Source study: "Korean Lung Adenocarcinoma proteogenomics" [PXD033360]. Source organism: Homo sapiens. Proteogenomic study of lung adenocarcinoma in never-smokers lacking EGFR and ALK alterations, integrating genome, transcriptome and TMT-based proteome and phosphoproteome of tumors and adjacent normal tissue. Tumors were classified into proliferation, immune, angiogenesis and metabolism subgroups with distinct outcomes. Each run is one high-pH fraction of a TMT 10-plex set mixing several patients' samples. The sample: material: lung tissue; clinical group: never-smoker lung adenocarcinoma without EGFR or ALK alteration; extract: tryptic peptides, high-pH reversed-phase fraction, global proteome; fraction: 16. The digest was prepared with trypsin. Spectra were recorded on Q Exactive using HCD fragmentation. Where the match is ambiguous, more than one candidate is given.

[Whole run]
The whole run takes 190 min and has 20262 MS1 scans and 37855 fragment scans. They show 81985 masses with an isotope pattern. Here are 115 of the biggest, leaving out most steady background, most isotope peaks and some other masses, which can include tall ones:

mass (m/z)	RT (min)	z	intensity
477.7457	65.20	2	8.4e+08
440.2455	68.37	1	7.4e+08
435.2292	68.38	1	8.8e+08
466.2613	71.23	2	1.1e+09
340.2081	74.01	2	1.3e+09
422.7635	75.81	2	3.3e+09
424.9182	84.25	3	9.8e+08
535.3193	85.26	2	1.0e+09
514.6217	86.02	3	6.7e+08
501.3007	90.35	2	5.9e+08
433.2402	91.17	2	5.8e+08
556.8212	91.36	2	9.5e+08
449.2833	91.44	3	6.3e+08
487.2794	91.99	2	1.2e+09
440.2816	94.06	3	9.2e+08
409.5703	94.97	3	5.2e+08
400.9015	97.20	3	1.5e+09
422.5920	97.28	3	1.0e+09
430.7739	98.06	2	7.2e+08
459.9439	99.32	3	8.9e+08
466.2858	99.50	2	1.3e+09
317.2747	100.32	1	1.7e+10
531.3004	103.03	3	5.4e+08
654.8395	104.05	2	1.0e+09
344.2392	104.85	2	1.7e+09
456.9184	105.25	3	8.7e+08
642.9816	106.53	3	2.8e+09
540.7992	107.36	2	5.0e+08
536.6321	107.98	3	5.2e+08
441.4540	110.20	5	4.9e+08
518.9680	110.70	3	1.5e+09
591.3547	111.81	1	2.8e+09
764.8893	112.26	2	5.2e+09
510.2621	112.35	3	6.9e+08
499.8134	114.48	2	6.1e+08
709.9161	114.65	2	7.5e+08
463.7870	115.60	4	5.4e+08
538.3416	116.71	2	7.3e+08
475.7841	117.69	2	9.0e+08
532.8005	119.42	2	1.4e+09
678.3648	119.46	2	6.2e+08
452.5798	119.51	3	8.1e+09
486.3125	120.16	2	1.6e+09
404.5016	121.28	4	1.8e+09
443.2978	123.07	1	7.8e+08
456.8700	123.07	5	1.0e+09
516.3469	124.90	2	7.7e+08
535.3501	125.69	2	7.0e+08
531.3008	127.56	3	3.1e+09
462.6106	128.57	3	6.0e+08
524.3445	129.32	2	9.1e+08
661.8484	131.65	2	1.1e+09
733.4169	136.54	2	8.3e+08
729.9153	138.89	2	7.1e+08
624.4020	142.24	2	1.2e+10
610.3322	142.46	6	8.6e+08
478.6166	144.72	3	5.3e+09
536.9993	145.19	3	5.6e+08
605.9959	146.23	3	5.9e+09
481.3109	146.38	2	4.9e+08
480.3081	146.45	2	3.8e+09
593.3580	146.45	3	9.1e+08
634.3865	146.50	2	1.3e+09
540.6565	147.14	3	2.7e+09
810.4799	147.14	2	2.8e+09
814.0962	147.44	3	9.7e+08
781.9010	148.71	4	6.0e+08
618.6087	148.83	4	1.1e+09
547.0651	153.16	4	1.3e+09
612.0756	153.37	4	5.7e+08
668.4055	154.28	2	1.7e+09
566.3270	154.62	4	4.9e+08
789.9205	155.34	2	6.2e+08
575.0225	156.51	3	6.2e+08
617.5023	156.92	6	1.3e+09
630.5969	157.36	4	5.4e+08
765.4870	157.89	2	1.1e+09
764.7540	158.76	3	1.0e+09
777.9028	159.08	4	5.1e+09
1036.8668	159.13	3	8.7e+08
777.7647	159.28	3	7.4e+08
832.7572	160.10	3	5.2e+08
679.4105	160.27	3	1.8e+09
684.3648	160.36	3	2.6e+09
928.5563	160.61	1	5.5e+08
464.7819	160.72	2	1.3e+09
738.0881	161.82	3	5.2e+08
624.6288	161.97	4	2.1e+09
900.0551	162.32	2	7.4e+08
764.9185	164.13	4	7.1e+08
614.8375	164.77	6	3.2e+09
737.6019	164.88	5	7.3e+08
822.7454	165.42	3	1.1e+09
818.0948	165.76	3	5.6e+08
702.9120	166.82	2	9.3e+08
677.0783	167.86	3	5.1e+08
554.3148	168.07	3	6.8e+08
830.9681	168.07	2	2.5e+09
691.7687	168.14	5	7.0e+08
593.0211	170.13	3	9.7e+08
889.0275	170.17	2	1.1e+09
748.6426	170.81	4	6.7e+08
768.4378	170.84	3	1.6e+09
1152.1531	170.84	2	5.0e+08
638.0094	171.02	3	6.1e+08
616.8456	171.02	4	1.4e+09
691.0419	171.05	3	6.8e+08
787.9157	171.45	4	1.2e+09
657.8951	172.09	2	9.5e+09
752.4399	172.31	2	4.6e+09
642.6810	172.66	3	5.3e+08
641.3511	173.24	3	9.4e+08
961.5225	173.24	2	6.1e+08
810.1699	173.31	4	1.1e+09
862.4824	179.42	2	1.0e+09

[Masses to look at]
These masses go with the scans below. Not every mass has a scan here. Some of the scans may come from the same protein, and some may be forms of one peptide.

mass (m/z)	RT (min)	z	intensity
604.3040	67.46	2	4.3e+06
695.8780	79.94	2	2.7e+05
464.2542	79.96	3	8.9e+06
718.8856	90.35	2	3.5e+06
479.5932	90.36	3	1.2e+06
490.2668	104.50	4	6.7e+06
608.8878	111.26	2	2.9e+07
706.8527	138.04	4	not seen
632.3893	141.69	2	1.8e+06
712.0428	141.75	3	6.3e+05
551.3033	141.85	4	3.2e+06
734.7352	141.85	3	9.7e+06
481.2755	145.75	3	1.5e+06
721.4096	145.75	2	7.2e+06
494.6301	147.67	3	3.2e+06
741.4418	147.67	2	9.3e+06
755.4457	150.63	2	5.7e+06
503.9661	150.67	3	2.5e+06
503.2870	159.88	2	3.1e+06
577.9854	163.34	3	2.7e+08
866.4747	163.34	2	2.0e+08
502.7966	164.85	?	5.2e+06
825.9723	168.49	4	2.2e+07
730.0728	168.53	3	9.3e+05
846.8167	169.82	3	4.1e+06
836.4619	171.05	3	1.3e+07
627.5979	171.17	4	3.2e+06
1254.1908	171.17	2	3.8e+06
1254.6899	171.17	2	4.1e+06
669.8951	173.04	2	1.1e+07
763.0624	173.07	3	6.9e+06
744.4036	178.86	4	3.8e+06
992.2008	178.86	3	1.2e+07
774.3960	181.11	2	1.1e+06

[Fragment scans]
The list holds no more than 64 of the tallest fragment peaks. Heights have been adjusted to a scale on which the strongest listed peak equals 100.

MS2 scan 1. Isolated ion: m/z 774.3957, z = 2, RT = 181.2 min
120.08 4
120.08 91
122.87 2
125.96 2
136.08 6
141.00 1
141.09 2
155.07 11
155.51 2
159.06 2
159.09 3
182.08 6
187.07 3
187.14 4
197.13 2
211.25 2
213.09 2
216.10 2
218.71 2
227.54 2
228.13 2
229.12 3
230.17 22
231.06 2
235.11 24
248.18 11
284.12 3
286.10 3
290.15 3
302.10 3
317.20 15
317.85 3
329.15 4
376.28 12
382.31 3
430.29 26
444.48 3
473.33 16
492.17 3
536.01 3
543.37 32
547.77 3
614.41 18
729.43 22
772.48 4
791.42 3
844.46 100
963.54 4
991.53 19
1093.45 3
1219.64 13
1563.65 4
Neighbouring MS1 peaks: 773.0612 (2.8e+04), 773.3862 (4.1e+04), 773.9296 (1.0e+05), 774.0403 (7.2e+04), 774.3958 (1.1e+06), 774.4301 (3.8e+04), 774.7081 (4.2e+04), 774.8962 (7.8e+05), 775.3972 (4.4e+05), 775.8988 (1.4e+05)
Assigned peaks:
imm. F: 120.08
imm. Y: 136.08
y1: 182.08
int(AD): 187.07
int(LD): 229.12
tag ion: 230.17
int(DD): 231.06
int(ADD): 302.10
b1: 317.20
y2: 329.15
b2: 430.29
b3: 543.37
b4: 614.41
b5: 729.43
b6: 844.46
a7: 963.54
b7: 991.53
b9: 1219.64
Candidate sequences: {"(tmt)-SILADDFLDFY": "99%"}
From: Aminopeptidase B (RNPEP, Q9H4A4)

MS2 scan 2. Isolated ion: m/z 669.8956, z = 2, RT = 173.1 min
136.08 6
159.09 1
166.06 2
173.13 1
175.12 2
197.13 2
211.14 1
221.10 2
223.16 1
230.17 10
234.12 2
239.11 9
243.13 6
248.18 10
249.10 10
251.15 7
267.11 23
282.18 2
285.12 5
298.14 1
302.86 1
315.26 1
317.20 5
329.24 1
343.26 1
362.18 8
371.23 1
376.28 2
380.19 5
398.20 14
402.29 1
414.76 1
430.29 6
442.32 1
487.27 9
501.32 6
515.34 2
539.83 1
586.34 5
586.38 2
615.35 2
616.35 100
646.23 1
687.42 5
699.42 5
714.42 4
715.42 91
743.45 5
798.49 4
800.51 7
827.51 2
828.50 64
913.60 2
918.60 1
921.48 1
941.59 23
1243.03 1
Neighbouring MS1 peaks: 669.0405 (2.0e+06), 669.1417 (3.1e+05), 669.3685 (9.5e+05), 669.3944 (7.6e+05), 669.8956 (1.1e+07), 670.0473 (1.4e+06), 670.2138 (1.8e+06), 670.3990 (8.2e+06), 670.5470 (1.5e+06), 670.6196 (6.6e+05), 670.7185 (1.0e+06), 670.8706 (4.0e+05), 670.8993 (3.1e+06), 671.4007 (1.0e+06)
Assigned peaks:
int(IH-CO): 223.16
tag ion: 230.17
int(HE-CO): 239.11
y2-H2O: 243.13
int(HE-H2O): 249.10
int(IH): 251.15
int(HE): 267.11
b1: 317.20
y3-H2O: 380.19
y3: 398.20
a2: 402.29
b2: 430.29
b3: 501.32
b8^2: 539.83
b4: 616.35
a5: 687.42
b5: 715.42
a6: 800.51
b6: 828.50
a7: 913.60
b7: 941.59
Candidate sequences: {"(tmt)-SLADVIIHEI": "99%"}
From: Aminopeptidase B (RNPEP, Q9H4A4)

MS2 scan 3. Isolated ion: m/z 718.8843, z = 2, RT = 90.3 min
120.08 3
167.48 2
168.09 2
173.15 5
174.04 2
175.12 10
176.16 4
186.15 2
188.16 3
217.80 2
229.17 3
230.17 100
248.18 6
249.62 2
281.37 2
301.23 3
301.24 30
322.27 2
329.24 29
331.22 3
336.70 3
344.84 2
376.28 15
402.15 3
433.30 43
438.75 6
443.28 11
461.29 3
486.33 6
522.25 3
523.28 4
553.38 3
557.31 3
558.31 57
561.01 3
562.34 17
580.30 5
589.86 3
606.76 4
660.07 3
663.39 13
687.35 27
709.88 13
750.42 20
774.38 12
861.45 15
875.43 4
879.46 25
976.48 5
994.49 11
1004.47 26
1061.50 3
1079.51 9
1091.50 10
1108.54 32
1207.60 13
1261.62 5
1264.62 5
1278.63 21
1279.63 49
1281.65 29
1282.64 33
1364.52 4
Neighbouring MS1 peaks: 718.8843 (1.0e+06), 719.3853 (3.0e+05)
Assigned peaks:
tag ion: 230.17
a1: 301.24
b1: 329.24
y1: 376.28
y2: 433.30
b2: 443.28
b3: 558.31
y3: 562.34
y4: 663.39
b4: 687.35
prec-H2O^2: 709.88
y5: 750.42
b5: 774.38
y6-H2O: 861.45
b6: 875.43
y6: 879.46
y7-H2O: 976.48
y7: 994.49
b7: 1004.47
b8: 1061.50
y8-NH3: 1091.50
y8: 1108.54
Candidate sequences: {"(tmt)-VNDESTEGK(tmt)": "99%"}
From: Apolipoprotein B-100 (APOB, P04114)

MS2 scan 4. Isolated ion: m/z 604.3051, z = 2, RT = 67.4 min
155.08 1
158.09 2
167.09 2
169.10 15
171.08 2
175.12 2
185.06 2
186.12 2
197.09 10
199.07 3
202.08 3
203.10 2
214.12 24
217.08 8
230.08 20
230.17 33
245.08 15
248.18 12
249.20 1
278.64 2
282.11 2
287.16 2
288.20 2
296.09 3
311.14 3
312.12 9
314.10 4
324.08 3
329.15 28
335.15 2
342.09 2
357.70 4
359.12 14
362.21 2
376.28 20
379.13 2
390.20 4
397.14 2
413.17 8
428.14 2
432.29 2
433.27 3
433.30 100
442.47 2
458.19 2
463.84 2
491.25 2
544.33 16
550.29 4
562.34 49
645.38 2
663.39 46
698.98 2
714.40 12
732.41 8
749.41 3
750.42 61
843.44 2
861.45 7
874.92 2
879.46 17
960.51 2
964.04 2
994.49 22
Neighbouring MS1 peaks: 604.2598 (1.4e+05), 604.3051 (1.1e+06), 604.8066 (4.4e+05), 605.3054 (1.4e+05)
Against scan 3, the neutral mass is about 229.16 Da lighter. Recurring here: that scan's y1, y2, y3, y4, y5, y6 and y7. Shifted by that mass: scan 3's b2 to 214.12, b3 to 329.15, b4 to 458.19.
Assigned peaks:
a2: 186.12
b2-NH3: 197.09
int(ES-H2O): 199.07
int(ND-CO): 202.08
b2: 214.12
int(ES): 217.08
int(ND): 230.08
tag ion: 230.17
int(DE): 245.08
b3-H2O: 311.14
b3-NH3: 312.12
b3: 329.15
int(NDE): 359.12
y1: 376.28
y2: 433.30
b4: 458.19
y3-H2O: 544.33
y3: 562.34
y4-H2O: 645.38
y4: 663.39
y5-H2O: 732.41
y5: 750.42
y6-H2O: 861.45
y6: 879.46
y7: 994.49
Candidate sequences: {"VNDESTEGK(tmt)": "99%"}
From: Apolipoprotein B-100 (APOB, P04114)

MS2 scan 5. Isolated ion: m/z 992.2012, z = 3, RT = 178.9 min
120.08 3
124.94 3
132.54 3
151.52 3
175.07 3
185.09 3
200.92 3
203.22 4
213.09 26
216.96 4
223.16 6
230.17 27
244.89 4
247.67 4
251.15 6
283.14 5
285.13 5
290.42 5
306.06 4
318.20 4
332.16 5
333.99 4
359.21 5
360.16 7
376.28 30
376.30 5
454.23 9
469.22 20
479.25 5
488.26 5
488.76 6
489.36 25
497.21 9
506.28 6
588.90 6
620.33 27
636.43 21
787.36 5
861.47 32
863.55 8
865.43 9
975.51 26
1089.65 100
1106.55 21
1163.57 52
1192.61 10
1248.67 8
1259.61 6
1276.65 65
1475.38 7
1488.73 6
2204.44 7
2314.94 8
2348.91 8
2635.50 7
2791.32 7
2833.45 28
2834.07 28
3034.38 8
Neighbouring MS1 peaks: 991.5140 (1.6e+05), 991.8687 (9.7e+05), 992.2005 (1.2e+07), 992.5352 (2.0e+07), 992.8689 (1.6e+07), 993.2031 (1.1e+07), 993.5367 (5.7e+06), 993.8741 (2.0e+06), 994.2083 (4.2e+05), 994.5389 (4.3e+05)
Assigned peaks:
imm. F: 120.08
int(PD-CO): 185.09
int(PD): 213.09
int(HI-CO): 223.16
tag ion: 230.17
int(HI): 251.15
int(FH): 285.13
b1: 359.21
int(PDF): 360.16
y1: 376.28
int(IPEN): 454.23
y2: 489.36
int(PDFH): 497.21
b2: 506.28
b3: 620.33
y3: 636.43
b5: 861.47
y5: 863.55
b6: 975.51
y7: 1089.65
b7: 1106.55
b8: 1163.57
b9: 1276.65
b11: 1488.73
Candidate sequences: {"(tmt)-EFNLQNMGLPDFHIPENLFLK(tmt)": "99%"}
From: Apolipoprotein B-100 (APOB, P04114)

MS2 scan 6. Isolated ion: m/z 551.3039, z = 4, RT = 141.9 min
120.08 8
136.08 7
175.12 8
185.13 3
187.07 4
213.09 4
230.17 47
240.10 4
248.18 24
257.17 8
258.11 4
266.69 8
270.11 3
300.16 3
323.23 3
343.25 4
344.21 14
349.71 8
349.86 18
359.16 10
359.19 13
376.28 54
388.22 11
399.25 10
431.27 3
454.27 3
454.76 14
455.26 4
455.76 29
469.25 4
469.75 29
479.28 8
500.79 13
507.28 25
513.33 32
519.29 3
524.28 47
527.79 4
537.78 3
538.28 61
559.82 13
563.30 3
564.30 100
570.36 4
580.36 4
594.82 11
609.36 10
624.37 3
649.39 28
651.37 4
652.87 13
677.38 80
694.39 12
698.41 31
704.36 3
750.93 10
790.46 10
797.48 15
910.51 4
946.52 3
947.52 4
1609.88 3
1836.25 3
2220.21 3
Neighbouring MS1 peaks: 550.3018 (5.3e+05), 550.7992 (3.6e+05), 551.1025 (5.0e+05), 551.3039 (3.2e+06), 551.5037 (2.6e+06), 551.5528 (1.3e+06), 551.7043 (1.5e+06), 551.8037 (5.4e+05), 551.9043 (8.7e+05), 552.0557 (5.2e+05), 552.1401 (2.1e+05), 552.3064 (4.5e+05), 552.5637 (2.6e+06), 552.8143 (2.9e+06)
Assigned peaks:
imm. Y: 136.08
int(LA): 185.13
int(AD): 187.07
tag ion: 230.17
int(EQ-H2O): 240.10
y2^2: 257.17
int(EQ): 258.11
int(LAD): 300.16
b1: 344.21
y4^2: 349.71
int(TEQ): 359.16
y1: 376.28
y5^2: 399.25
y6-NH3^2: 454.76
a2: 479.28
b2: 507.28
y2: 513.33
y7^2: 527.79
b3: 564.30
y3-NH3: 624.37
a4: 649.39
b4: 677.38
y4: 698.41
b5: 790.46
y5: 797.48
Candidate sequences: {"(tmt)-NYGILADATEQVGQHK(tmt)": "99%"}
From: Isoform 2 of Apoptosis inhibitor 5 (API5, Q9BZZ5-2) (or a close relative)

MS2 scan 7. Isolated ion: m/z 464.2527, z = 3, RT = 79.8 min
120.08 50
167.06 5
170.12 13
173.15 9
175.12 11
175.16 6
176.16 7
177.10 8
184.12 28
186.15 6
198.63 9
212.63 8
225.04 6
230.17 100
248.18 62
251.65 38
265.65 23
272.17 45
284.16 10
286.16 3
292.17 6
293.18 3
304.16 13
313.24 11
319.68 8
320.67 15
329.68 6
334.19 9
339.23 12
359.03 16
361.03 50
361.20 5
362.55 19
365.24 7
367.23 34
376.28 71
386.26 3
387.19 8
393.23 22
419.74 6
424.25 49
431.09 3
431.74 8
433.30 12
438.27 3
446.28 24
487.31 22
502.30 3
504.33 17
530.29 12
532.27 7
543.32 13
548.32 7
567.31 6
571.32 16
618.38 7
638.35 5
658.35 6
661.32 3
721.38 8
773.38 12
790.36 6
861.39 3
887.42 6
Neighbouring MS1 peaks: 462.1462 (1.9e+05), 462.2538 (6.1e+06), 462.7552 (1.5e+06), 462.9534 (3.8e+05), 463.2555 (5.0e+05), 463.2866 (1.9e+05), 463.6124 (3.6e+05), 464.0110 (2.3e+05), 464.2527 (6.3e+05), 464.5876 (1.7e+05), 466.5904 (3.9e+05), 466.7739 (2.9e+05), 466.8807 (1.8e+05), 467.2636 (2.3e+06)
Assigned peaks:
imm. F: 120.08
b1^2: 184.12
b2^2: 212.63
tag ion: 230.17
b3^2: 286.16
b4-H2O^2: 320.67
b4^2: 329.68
a1: 339.23
b1: 367.23
y1: 376.28
b5^2: 387.19
b2: 424.25
y2-NH3: 487.31
y2: 504.33
a3: 543.32
b3: 571.32
y3: 618.38
b4: 658.35
b5: 773.38
b6: 887.42
Candidate sequences: {"(tmt)-HGFSDNQK(tmt)": "99%"}
From: PEST proteolytic signal-containing nuclear protein (PCNP, Q8WW12)

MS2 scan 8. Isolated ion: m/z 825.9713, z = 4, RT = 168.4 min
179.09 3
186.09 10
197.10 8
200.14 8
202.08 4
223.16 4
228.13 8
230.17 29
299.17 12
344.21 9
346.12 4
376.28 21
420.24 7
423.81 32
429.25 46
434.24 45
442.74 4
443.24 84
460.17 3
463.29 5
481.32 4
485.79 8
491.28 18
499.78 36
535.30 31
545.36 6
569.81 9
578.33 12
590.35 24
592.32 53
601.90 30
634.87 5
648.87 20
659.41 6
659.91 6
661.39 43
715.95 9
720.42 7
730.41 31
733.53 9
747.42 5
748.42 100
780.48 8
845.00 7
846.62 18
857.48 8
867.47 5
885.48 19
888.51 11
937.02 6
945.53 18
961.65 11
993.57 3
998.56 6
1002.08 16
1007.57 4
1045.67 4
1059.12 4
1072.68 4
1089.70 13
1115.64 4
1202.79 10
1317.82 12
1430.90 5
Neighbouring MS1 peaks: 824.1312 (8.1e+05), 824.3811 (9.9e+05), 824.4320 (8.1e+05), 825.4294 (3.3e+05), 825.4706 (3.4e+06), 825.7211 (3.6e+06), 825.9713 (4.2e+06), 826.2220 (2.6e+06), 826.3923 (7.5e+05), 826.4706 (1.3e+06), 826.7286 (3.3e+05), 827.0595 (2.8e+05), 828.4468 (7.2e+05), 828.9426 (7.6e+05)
Assigned peaks:
int(AN): 186.09
int(NI-CO): 200.14
int(NS): 202.08
int(NI): 228.13
tag ion: 230.17
int(IAN): 299.17
b1: 344.21
int(SEE): 346.12
y1: 376.28
y3^2: 423.81
b6-H2O^2: 434.24
b6^2: 443.24
int(NSEE): 460.17
a2: 463.29
y4^2: 481.32
b2: 491.28
b7^2: 499.78
b8^2: 535.30
y5^2: 545.36
b3: 590.35
b9^2: 592.32
y6^2: 601.90
b10^2: 648.87
y7^2: 659.41
y7^2 iso1: 659.91
b4: 661.39
y8^2: 715.95
a5: 720.42
b5-H2O: 730.41
y2: 733.53
b5: 748.42
y9^2: 780.48
y10^2: 845.00
y3: 846.62
a6: 857.48
b6-H2O: 867.47
b6: 885.48
y11^2: 888.51
y12-NH3^2: 937.02
y12^2: 945.53
y4: 961.65
y13-NH3^2: 993.57
b7: 998.56
y13^2: 1002.08
y5-NH3: 1072.68
y5: 1089.70
y15^2: 1115.64
y6: 1202.79
y7: 1317.82
y8: 1430.90
Candidate sequences: {"(tmt)-NFVASHIANILNSEELDIQDLK(tmt)K(tmt) with an M+2 precursor": "99%"}
From: Apolipoprotein B-100 (APOB, P04114)

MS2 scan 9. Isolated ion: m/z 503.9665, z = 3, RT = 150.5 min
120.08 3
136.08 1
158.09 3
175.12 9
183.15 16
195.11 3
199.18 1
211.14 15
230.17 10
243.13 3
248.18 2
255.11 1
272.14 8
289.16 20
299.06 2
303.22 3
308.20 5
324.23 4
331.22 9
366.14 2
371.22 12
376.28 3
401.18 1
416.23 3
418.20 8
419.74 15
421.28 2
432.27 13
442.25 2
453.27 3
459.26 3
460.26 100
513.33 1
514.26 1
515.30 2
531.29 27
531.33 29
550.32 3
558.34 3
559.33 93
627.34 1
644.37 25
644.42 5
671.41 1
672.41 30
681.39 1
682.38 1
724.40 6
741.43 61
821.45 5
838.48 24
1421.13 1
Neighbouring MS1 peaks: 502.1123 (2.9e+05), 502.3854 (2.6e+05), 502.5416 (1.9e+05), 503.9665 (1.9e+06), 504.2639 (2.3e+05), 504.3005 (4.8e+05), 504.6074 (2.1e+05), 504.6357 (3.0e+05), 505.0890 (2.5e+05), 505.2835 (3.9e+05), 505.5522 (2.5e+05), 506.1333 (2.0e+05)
Assigned peaks:
y1-NH3: 158.09
y1: 175.12
int(IP-CO): 183.15
int(PP): 195.11
int(IP): 211.14
tag ion: 230.17
int(IE): 243.13
y2-NH3: 272.14
y2: 289.16
a1: 303.22
int(IPP): 308.20
int(PLI): 324.23
b1: 331.22
y6^2: 371.22
y3-NH3: 401.18
y3: 418.20
y7^2: 419.74
int(IPPL): 421.28
a2: 432.27
b2-H2O: 442.25
int(PLIE): 453.27
b2: 460.26
y4-NH3: 514.26
y4: 531.29
a3: 531.33
int(PPLIE): 550.32
b3: 559.33
y5-NH3: 627.34
y5: 644.37
a4: 644.42
b4: 672.41
y6-NH3: 724.40
y6: 741.43
y7-NH3: 821.45
y7: 838.48
Candidate sequences: {"(tmt)-TEVIPPLIENR": "99%"}
From: Apolipoprotein B-100 (APOB, P04114)

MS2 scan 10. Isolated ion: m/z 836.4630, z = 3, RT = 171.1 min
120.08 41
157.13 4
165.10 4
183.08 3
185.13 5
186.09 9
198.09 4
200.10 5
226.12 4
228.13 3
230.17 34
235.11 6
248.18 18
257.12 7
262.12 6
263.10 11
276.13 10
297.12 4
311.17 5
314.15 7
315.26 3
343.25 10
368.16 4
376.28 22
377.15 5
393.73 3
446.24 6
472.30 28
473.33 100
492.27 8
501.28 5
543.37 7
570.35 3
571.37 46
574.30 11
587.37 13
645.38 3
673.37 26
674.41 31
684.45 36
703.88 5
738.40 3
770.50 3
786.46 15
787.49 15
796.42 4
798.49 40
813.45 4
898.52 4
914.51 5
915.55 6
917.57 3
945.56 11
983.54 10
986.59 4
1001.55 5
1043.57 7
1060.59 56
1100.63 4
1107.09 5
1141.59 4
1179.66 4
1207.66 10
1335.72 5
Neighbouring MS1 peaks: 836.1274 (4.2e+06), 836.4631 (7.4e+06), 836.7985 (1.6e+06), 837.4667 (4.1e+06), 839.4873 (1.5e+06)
Assigned peaks:
imm. F: 120.08
int(AN): 186.09
int(QA): 200.10
int(LN): 228.13
tag ion: 230.17
int(FD-CO): 235.11
int(ANA): 257.12
int(NF): 262.12
int(FD): 263.10
int(FQ): 276.13
int(QAN): 314.15
a1: 315.26
b1: 343.25
y1: 376.28
int(NFD): 377.15
b2: 472.30
y2: 473.33
a3: 543.37
y3-NH3: 570.35
b3: 571.37
y3: 587.37
y4: 674.41
b4: 684.45
a5: 770.50
y5: 787.49
b5: 798.49
y6-NH3: 898.52
y6: 915.55
a6: 917.57
b6: 945.56
y7: 986.59
b7-NH3: 1043.57
b7: 1060.59
y8: 1100.63
a8: 1179.66
b8: 1207.66
b9: 1335.72
Candidate sequences: {"(tmt)-LEVLNFDFQANAQLSNPK(tmt) with an M+1 precursor": "99%"}
From: Apolipoprotein B-100 (APOB, P04114)

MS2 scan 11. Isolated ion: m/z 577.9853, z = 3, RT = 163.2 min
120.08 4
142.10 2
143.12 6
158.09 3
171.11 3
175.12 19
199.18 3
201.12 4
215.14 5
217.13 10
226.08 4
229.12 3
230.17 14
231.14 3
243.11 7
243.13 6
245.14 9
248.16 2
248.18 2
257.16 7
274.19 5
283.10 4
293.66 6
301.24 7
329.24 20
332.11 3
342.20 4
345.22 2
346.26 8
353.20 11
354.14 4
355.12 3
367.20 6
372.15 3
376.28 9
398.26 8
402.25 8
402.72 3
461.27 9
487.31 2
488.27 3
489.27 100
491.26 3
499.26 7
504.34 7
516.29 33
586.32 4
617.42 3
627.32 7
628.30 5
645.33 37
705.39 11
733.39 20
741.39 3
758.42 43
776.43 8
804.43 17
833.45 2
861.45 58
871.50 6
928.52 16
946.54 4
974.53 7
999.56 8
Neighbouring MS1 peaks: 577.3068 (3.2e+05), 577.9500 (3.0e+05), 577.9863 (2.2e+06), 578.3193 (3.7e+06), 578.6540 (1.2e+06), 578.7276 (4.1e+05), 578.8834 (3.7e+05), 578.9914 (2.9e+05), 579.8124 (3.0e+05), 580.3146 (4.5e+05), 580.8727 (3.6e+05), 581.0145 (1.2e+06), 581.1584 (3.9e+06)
Assigned peaks:
imm. F: 120.08
int(GI-CO): 143.12
y1-NH3: 158.09
int(GI): 171.11
y1: 175.12
int(LE-CO): 215.14
tag ion: 230.17
int(NGA): 243.11
int(LE): 243.13
y2-NH3: 257.16
y2: 274.19
a1: 301.24
b1: 329.24
y3: 345.22
int(ENGA): 372.15
y4: 402.25
a2: 461.27
b2: 489.27
y5-NH3: 499.26
y5: 516.29
b3: 586.32
y6-H2O: 627.32
y6-NH3: 628.30
y6: 645.33
a4: 705.39
b4: 733.39
y7-NH3: 741.39
y7: 758.42
a5: 776.43
b5: 804.43
a6: 833.45
b6: 861.45
y8: 871.50
y9: 928.52
a7: 946.54
b7: 974.53
y10: 999.56
Candidate sequences: {"(tmt)-VC(cam)PFAGILENGAVR": "99%"}
From: Beta-2-glycoprotein 1 (APOH, P02749)

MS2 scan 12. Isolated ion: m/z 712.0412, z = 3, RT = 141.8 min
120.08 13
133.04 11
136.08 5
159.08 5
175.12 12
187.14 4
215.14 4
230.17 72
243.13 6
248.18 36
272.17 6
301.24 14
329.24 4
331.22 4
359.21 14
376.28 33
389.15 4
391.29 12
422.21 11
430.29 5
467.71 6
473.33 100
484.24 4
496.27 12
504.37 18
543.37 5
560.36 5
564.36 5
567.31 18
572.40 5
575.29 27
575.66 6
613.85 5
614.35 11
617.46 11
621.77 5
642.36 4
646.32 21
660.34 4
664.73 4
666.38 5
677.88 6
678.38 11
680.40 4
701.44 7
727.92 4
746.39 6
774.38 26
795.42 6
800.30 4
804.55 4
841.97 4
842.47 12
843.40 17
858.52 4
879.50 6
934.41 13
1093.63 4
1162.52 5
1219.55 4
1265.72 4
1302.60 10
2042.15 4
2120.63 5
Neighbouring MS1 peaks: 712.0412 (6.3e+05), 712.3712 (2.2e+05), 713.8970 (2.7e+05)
Assigned peaks:
imm. C(cam): 133.04
tag ion: 230.17
b1: 331.22
y1: 376.28
int(C(cam)ID): 389.15
y2: 473.33
y3: 572.40
b3: 575.29
b4: 646.32
y4: 701.44
a5: 746.39
b5: 774.38
b6: 934.41
b8: 1162.52
b9: 1219.55
b10-H2O: 1302.60
Candidate sequences: {"(tmt)-TEDAQC(cam)IDGTIEVPK(tmt)": "99%"}
From: Beta-2-glycoprotein 1 (APOH, P02749)

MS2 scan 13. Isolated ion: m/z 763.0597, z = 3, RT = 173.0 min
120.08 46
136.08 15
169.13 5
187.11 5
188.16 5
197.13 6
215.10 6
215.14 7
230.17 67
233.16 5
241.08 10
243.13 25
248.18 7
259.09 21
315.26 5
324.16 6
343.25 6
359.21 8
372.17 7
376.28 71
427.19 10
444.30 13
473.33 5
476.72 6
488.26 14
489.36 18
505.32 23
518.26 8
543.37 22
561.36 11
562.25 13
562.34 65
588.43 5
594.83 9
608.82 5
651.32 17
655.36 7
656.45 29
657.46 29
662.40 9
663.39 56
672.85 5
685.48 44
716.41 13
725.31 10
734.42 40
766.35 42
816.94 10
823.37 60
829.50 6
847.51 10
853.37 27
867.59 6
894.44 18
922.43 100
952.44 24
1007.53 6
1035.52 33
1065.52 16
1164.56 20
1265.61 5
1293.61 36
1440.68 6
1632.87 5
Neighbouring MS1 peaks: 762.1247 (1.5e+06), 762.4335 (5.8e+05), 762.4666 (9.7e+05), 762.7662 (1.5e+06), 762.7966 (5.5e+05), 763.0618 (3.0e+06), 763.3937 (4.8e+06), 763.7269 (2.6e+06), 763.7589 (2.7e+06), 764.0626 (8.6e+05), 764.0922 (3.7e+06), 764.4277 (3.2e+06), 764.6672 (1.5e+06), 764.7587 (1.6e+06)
Assigned peaks:
imm. F: 120.08
imm. Y: 136.08
int(IE-CO): 215.14
tag ion: 230.17
int(EE-H2O): 241.08
int(IE): 243.13
int(EE): 259.09
b1: 359.21
int(IEE): 372.17
y1: 376.28
b2: 488.26
y2: 505.32
y3: 562.34
b3: 651.32
y4: 663.39
y5-H2O: 716.41
y5: 734.42
b4: 766.35
b5: 823.37
y6-H2O: 829.50
y6: 847.51
a6: 894.44
b6: 922.43
a7: 1007.53
b7: 1035.52
b8: 1164.56
a9: 1265.61
b9: 1293.61
b10: 1440.68
Candidate sequences: {"(tmt)-EEYN(deam)GVIEEFLATGEK(tmt)": "99%"}
From: Aminopeptidase B (RNPEP, Q9H4A4)

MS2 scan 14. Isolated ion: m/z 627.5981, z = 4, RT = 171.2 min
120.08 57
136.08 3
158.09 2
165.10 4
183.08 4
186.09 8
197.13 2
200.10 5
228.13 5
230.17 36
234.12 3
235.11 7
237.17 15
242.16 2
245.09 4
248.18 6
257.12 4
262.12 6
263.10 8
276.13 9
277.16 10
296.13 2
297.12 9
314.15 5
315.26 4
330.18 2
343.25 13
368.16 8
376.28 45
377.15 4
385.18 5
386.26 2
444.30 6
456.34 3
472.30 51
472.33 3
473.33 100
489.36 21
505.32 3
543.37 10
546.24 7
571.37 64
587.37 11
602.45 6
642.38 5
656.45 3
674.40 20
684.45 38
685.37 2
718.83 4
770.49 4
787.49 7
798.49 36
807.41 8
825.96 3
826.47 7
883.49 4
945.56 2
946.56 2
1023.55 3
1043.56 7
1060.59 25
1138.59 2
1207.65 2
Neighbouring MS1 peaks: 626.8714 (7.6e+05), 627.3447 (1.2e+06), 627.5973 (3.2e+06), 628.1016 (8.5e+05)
Assigned peaks:
imm. F: 120.08
int(AN-CO): 158.09
int(AN): 186.09
int(QA): 200.10
int(LN): 228.13
tag ion: 230.17
int(NF-CO): 234.12
int(FD-CO): 235.11
y2^2: 237.17
int(ANA): 257.12
int(NF): 262.12
int(FD): 263.10
int(FQ): 276.13
int(QAN): 314.15
a1: 315.26
b1: 343.25
y1: 376.28
int(NFD): 377.15
int(QANA): 385.18
a2: 444.30
b2: 472.30
y2: 473.33
a3: 543.37
b3: 571.37
y3: 587.37
a4: 656.45
y4: 674.40
b4: 684.45
y5: 787.49
b5: 798.49
b6: 945.56
b6 iso1: 946.56
b7-NH3: 1043.56
b7: 1060.59
b8: 1207.65
Candidate sequences: {"(tmt)-LEVLNFDFQANAQLSNPK(tmt) with an M+1 precursor": "95%"}
From: Apolipoprotein B-100 (APOB, P04114)

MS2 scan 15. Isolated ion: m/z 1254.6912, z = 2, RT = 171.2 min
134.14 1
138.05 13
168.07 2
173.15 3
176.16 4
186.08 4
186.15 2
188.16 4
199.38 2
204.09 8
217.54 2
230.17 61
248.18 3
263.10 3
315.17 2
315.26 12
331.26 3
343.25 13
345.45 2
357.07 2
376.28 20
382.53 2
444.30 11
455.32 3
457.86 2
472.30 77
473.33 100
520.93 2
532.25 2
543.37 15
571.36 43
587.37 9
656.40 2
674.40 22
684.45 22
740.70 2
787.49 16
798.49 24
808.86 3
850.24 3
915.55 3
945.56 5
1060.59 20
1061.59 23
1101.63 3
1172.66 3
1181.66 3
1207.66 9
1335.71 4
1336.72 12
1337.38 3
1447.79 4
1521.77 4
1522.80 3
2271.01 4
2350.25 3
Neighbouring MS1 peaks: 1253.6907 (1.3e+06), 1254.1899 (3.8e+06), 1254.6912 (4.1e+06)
Assigned peaks:
tag ion: 230.17
int(FD): 263.10
int(LSN): 315.17
a1: 315.26
b1: 343.25
y1: 376.28
a2: 444.30
y2-H2O: 455.32
b2: 472.30
y2: 473.33
a3: 543.37
b3: 571.36
y3: 587.37
y4-H2O: 656.40
y4: 674.40
b4: 684.45
y5: 787.49
b5: 798.49
y6: 915.55
b6: 945.56
b7: 1060.59
b7 iso1: 1061.59
b8: 1207.66
b9: 1335.71
b9 iso1: 1336.72
b11: 1521.77
Candidate sequences: {"(tmt)-LEVLNFDFQAN(deam)AQLSNPK(tmt) with an M+1 precursor": "75%", "(tmt)-LEVLNFDFQANAQLSNPK(tmt) with an M+2 precursor": "10%"}
From: Apolipoprotein B-100 (APOB, P04114)

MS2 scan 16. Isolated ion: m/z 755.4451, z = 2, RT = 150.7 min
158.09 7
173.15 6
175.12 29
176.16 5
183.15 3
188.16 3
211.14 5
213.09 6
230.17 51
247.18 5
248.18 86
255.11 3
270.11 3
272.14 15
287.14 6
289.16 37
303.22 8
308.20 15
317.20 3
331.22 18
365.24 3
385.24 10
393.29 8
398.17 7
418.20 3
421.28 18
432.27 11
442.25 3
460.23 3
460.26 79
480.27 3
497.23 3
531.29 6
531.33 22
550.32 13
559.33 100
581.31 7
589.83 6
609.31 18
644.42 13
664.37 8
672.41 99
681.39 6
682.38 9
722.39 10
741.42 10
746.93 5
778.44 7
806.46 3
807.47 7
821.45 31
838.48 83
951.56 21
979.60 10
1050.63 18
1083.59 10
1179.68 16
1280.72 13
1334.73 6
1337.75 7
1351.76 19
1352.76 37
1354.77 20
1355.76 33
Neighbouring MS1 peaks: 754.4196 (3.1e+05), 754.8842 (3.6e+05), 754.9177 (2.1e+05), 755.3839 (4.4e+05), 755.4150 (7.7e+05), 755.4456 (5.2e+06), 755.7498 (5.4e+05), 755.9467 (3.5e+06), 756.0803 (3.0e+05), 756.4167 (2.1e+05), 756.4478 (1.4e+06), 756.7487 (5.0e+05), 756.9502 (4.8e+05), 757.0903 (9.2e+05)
The same neutral mass as scan 9, at another charge and at about the same time. Recurring here: scan 9's b3, b4, y1, y2, y3, y4, y6 and y7.
Assigned peaks:
y1-NH3: 158.09
y1: 175.12
int(IP-CO): 183.15
int(IP): 211.14
tag ion: 230.17
y2-NH3: 272.14
y2: 289.16
a1: 303.22
int(IPP): 308.20
b1: 331.22
y3: 418.20
int(IPPL): 421.28
a2: 432.27
b2-H2O: 442.25
b2: 460.26
y4: 531.29
a3: 531.33
int(PPLIE): 550.32
b3: 559.33
a4: 644.42
int(PPLIEN): 664.37
b4: 672.41
y6: 741.42
prec-NH3^2: 746.93
y7-NH3: 821.45
y7: 838.48
y8: 951.56
b7: 979.60
y9: 1050.63
y10: 1179.68
Candidate sequences: {"(tmt)-TEVIPPLIENR": "99%"}
From: Apolipoprotein B-100 (APOB, P04114)

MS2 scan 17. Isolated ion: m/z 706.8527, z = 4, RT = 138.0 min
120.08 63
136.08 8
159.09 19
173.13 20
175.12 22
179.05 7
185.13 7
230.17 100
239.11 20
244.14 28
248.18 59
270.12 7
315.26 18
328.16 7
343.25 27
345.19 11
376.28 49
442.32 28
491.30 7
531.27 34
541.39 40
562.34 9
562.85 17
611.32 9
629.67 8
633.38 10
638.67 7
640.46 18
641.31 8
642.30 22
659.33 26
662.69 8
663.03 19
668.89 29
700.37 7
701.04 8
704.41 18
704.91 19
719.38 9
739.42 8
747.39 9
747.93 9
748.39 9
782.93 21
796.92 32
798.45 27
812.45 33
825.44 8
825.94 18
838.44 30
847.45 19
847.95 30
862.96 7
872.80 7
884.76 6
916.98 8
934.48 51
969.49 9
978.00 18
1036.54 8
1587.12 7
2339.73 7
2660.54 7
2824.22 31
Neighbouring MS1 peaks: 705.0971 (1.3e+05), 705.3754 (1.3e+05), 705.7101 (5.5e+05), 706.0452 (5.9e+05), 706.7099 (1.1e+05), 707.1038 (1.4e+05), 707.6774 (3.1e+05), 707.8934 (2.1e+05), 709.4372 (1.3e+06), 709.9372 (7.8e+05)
Assigned peaks:
imm. F: 120.08
imm. W: 159.09
y1: 175.12
tag ion: 230.17
y2-H2O: 244.14
a1: 315.26
b1: 343.25
y3-CH4SO: 345.19
b2: 442.32
y4-CH4SO: 531.27
b3: 541.39
b8^2: 562.85
b4: 640.46
y5-CH4SO: 659.33
b10^2: 668.89
b11^2: 704.41
b11^2 iso1: 704.91
b12^2: 747.93
b13^2: 812.45
b15^2: 934.48
b16-NH3^2: 969.49
b16^2: 978.00
Candidate sequences: {"(tmt)-IVVVAEQRPDASEEDSFQWM(ox)SR": "99%"}
From: Disco-interacting protein 2 homolog B (DIP2B, Q9P265)

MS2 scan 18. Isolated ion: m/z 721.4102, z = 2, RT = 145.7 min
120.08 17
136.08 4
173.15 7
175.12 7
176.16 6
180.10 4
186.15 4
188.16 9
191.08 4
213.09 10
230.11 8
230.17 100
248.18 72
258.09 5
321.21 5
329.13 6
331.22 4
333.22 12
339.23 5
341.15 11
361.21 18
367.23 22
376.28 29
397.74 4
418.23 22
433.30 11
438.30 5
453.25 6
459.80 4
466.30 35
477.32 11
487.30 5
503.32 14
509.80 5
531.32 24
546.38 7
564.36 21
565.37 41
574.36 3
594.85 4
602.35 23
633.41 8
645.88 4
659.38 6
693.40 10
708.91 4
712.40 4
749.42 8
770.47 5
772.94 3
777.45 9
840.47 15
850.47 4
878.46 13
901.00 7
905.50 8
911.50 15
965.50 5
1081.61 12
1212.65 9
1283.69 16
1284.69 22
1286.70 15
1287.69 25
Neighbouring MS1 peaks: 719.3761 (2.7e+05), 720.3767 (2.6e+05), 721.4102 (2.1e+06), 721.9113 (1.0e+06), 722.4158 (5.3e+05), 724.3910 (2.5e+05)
Assigned peaks:
imm. F: 120.08
tag ion: 230.17
a1: 333.22
b1: 361.21
y1: 376.28
b2: 418.23
y2: 477.32
a3: 503.32
b3: 531.32
y3: 564.36
a4: 574.36
b4: 602.35
y4: 693.40
prec-H2O^2: 712.40
b5: 749.42
y5: 840.47
a6: 850.47
b6: 878.46
y6: 911.50
b7: 965.50
y8: 1081.61
Candidate sequences: {"(tmt)-MGLAFESTK(tmt)": "99%"}
From: Apolipoprotein B-100 (APOB, P04114)

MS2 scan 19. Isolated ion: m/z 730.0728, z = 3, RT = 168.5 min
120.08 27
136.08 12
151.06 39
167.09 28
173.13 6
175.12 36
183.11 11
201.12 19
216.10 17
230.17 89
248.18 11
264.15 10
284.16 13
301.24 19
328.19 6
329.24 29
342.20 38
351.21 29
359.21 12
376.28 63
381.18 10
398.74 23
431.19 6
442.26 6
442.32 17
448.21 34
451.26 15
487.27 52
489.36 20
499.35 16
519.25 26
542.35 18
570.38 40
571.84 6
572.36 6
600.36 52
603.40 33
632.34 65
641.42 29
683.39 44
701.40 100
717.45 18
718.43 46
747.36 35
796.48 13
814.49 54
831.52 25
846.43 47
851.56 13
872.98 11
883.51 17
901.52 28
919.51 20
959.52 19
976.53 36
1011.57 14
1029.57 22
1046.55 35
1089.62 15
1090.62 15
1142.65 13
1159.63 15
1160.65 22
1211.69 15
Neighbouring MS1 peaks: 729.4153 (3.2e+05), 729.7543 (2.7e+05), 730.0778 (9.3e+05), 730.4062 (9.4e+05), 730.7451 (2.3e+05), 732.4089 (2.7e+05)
Assigned peaks:
int(IS-CO): 173.13
y1: 175.12
int(IS-H2O): 183.11
int(IS): 201.12
y4-NH3^2: 216.10
tag ion: 230.17
int(LVD): 328.19
b1: 359.21
y4-NH3: 431.19
y4: 448.21
b2: 487.27
y5: 519.25
a3: 572.36
b3: 600.36
y6: 632.34
b4-H2O: 683.39
b4: 701.40
y7: 747.36
b5-H2O: 796.48
b5: 814.49
y8: 846.43
b6-H2O: 883.51
b6: 901.52
y9: 959.52
b7-H2O: 1011.57
b7: 1029.57
y10: 1046.55
y11: 1159.63
b9-H2O: 1211.69
Candidate sequences: {"(tmt)-EQITISQLSLVDLAGSER": "99%"}
From: Kinesin-like protein KIF23 (KIF23, Q02241)

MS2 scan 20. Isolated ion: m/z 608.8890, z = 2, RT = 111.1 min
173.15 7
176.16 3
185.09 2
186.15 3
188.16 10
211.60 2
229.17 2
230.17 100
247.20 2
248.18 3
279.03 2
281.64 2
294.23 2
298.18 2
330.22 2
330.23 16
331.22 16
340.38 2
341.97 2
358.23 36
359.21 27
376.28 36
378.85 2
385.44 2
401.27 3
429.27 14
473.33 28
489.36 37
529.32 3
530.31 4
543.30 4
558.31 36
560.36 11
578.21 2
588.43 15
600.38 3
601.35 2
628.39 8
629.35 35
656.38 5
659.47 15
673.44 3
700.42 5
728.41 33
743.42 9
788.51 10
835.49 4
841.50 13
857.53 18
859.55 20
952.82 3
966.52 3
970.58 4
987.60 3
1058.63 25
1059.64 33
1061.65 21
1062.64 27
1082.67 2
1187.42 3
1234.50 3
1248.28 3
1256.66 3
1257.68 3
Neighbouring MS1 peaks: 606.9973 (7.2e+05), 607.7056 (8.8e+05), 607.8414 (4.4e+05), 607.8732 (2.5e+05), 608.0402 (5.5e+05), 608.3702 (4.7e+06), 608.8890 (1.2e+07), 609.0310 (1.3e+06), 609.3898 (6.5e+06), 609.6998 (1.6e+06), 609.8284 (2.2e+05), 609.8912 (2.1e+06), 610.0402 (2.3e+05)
Assigned peaks:
tag ion: 230.17
y4^2: 330.23
b1: 358.23
y1: 376.28
a2: 401.27
b2: 429.27
y2: 489.36
a3: 530.31
b3: 558.31
y3: 588.43
prec-NH3^2: 600.38
a4: 601.35
b4: 629.35
y4: 659.47
a5: 700.42
b5: 728.41
y5: 788.51
b6: 841.50
y6: 859.55
Candidate sequences: {"(tmt)-QAEAVLK(tmt)": "99%"}
From: Apolipoprotein B-100 (APOB, P04114)
Probable second peptide in the scan: (tmt)-EPSLSPK(tmt), 2+, precursor 608.37. Ions: y2 473.33, b3 543.30, y3 560.36, b4 656.38, y4 673.44, b5 743.42, y6 857.53

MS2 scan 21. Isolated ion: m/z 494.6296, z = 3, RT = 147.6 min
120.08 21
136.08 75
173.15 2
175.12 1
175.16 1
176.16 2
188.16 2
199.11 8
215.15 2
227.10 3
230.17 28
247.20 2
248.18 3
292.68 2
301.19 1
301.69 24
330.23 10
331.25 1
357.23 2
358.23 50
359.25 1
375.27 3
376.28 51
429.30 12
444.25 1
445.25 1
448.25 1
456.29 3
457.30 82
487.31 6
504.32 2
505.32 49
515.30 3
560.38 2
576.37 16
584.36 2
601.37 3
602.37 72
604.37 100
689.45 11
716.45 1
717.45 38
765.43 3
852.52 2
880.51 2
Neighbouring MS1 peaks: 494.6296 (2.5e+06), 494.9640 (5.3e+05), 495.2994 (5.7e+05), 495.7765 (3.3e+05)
Assigned peaks:
imm. F: 120.08
imm. Y: 136.08
int(PE-CO): 199.11
int(PE): 227.10
tag ion: 230.17
y3-H2O^2: 292.68
y3^2: 301.69
a1: 330.23
b1: 358.23
y1-NH3: 359.25
y1: 376.28
a2: 429.30
b2: 457.30
y2-H2O: 487.31
y2: 505.32
a3: 576.37
y3-H2O: 584.36
y3: 602.37
b3: 604.37
a4: 689.45
b4: 717.45
y4: 765.43
a5: 852.52
b5: 880.51
Candidate sequences: {"(tmt)-QVFLYPEK(tmt)": "99%"}
From: Apolipoprotein B-100 (APOB, P04114)

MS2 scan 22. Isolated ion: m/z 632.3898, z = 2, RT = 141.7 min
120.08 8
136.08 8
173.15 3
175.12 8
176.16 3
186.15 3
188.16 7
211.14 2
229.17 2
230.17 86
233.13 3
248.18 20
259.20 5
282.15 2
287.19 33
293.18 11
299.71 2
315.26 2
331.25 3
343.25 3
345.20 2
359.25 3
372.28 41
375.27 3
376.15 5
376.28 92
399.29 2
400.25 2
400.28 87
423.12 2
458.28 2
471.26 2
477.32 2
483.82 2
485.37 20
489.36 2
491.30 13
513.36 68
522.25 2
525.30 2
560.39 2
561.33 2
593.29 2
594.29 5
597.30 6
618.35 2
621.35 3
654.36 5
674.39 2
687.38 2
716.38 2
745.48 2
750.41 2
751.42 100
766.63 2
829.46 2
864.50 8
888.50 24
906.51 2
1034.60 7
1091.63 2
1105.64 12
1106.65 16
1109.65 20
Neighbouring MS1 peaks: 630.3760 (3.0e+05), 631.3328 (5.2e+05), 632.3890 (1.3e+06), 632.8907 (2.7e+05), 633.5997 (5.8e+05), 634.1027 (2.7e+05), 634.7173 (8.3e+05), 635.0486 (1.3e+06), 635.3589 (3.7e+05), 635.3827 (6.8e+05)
Assigned peaks:
imm. Y: 136.08
int(LP): 211.14
tag ion: 230.17
a1: 259.20
b1: 287.19
y1-NH3: 359.25
a2: 372.28
int(PYD): 376.15
y1: 376.28
b2: 400.28
a3: 485.37
y2: 491.30
b3: 513.36
y3: 654.36
y4: 751.42
y5: 864.50
b6: 888.50
Candidate sequences: {"(tmt)-GLLPYDK(tmt)": "98%"}
From: Mediator of RNA polymerase II transcription subunit 23 (MED23, Q9ULK4)

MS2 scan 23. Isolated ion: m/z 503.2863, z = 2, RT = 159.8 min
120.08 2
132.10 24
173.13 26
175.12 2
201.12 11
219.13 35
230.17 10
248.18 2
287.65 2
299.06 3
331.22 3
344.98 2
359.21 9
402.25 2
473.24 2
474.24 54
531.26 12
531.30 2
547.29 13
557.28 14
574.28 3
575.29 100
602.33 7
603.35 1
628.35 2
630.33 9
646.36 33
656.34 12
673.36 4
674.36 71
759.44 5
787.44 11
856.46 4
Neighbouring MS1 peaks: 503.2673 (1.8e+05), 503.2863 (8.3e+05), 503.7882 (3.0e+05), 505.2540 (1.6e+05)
Assigned peaks:
y1: 132.10
y2-H2O: 201.12
y2: 219.13
tag ion: 230.17
a1: 331.22
b1: 359.21
b2: 474.24
a3: 547.29
b3-H2O: 557.28
b3: 575.29
a4: 646.36
b4-H2O: 656.34
b4: 674.36
a5: 759.44
b5: 787.44
b6-H2O: 856.46
Candidate sequences: {"(tmt)-EDTVISI": "70%", "(tmt)-EDTVISL": "30%"}
From: Catenin delta-1 (CTNND1, O60716) (or a close relative)

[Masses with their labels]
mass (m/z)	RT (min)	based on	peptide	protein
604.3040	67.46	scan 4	VNDESTEGK(tmt)	APOB
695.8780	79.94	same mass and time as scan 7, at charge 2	(tmt)-HGFSDNQK(tmt)	PCNP
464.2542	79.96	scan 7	(tmt)-HGFSDNQK(tmt)	PCNP
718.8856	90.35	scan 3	(tmt)-VNDESTEGK(tmt)	APOB
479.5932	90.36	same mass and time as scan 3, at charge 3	(tmt)-VNDESTEGK(tmt)	APOB
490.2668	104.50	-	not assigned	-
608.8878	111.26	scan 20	(tmt)-QAEAVLK(tmt)	APOB
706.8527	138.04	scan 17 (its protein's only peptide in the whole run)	(tmt)-IVVVAEQRPDASEEDSFQWM(ox)SR	DIP2B (rests on one peptide)
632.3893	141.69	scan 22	(tmt)-GLLPYDK(tmt)	MED23
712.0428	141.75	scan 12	(tmt)-TEDAQC(cam)IDGTIEVPK(tmt)	APOH
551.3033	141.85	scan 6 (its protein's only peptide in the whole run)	(tmt)-NYGILADATEQVGQHK(tmt)	API5 (or a close relative) (rests on one peptide)
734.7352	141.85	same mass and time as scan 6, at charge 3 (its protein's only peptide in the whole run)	(tmt)-NYGILADATEQVGQHK(tmt)	API5 (or a close relative) (rests on one peptide)
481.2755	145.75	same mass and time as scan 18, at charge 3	(tmt)-MGLAFESTK(tmt)	APOB
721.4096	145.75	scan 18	(tmt)-MGLAFESTK(tmt)	APOB
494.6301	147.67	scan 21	(tmt)-QVFLYPEK(tmt)	APOB
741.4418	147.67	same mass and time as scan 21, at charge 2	(tmt)-QVFLYPEK(tmt)	APOB
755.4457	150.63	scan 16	(tmt)-TEVIPPLIENR	APOB
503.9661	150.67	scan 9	(tmt)-TEVIPPLIENR	APOB
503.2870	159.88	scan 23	(tmt)-EDTVISI (I or L uncertain)	CTNND1 (or a close relative)
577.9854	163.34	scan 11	(tmt)-VC(cam)PFAGILENGAVR	APOH
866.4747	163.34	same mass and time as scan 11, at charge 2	(tmt)-VC(cam)PFAGILENGAVR	APOH
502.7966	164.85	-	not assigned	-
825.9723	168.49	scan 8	(tmt)-NFVASHIANILNSEELDIQDLK(tmt)K(tmt) with an M+2 precursor	APOB
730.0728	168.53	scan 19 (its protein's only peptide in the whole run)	(tmt)-EQITISQLSLVDLAGSER	KIF23 (rests on one peptide)
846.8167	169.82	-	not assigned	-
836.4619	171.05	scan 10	(tmt)-LEVLNFDFQANAQLSNPK(tmt) with an M+1 precursor	APOB
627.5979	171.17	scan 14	(tmt)-LEVLNFDFQANAQLSNPK(tmt) with an M+1 precursor	APOB
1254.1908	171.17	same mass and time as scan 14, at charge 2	(tmt)-LEVLNFDFQANAQLSNPK(tmt) with an M+1 precursor	APOB
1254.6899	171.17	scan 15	(tmt)-LEVLNFDFQAN(deam)AQLSNPK(tmt) with an M+1 precursor (uncertain)	APOB
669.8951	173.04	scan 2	(tmt)-SLADVIIHEI	RNPEP
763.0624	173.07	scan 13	(tmt)-EEYN(deam)GVIEEFLATGEK(tmt)	RNPEP
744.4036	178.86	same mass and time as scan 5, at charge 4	(tmt)-EFNLQNMGLPDFHIPENLFLK(tmt)	APOB
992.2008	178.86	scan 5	(tmt)-EFNLQNMGLPDFHIPENLFLK(tmt)	APOB
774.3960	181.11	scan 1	(tmt)-SILADDFLDFY	RNPEP

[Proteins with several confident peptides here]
- Scans 1, 2 and 13: 3 peptides of Aminopeptidase B (RNPEP, Q9H4A4). These scans cover residues 261-276, 318-327 and 449-459 of its 650 residues.
- Scans 3, 4, 5, 8, 9, 10, 14, 15, 16, 18, 20 and 21: 8 peptides of Apolipoprotein B-100 (APOB, P04114). These scans cover residues 140-147, 306-314, 321-327, 591-613, 950-960, 1079-1087, 1260-1280 and 2801-2818 of its 4563 residues.
- Scans 11 and 12: 2 peptides of Beta-2-glycoprotein 1 (APOH, P02749). These scans cover residues 83-96 and 310-324 of its 345 residues.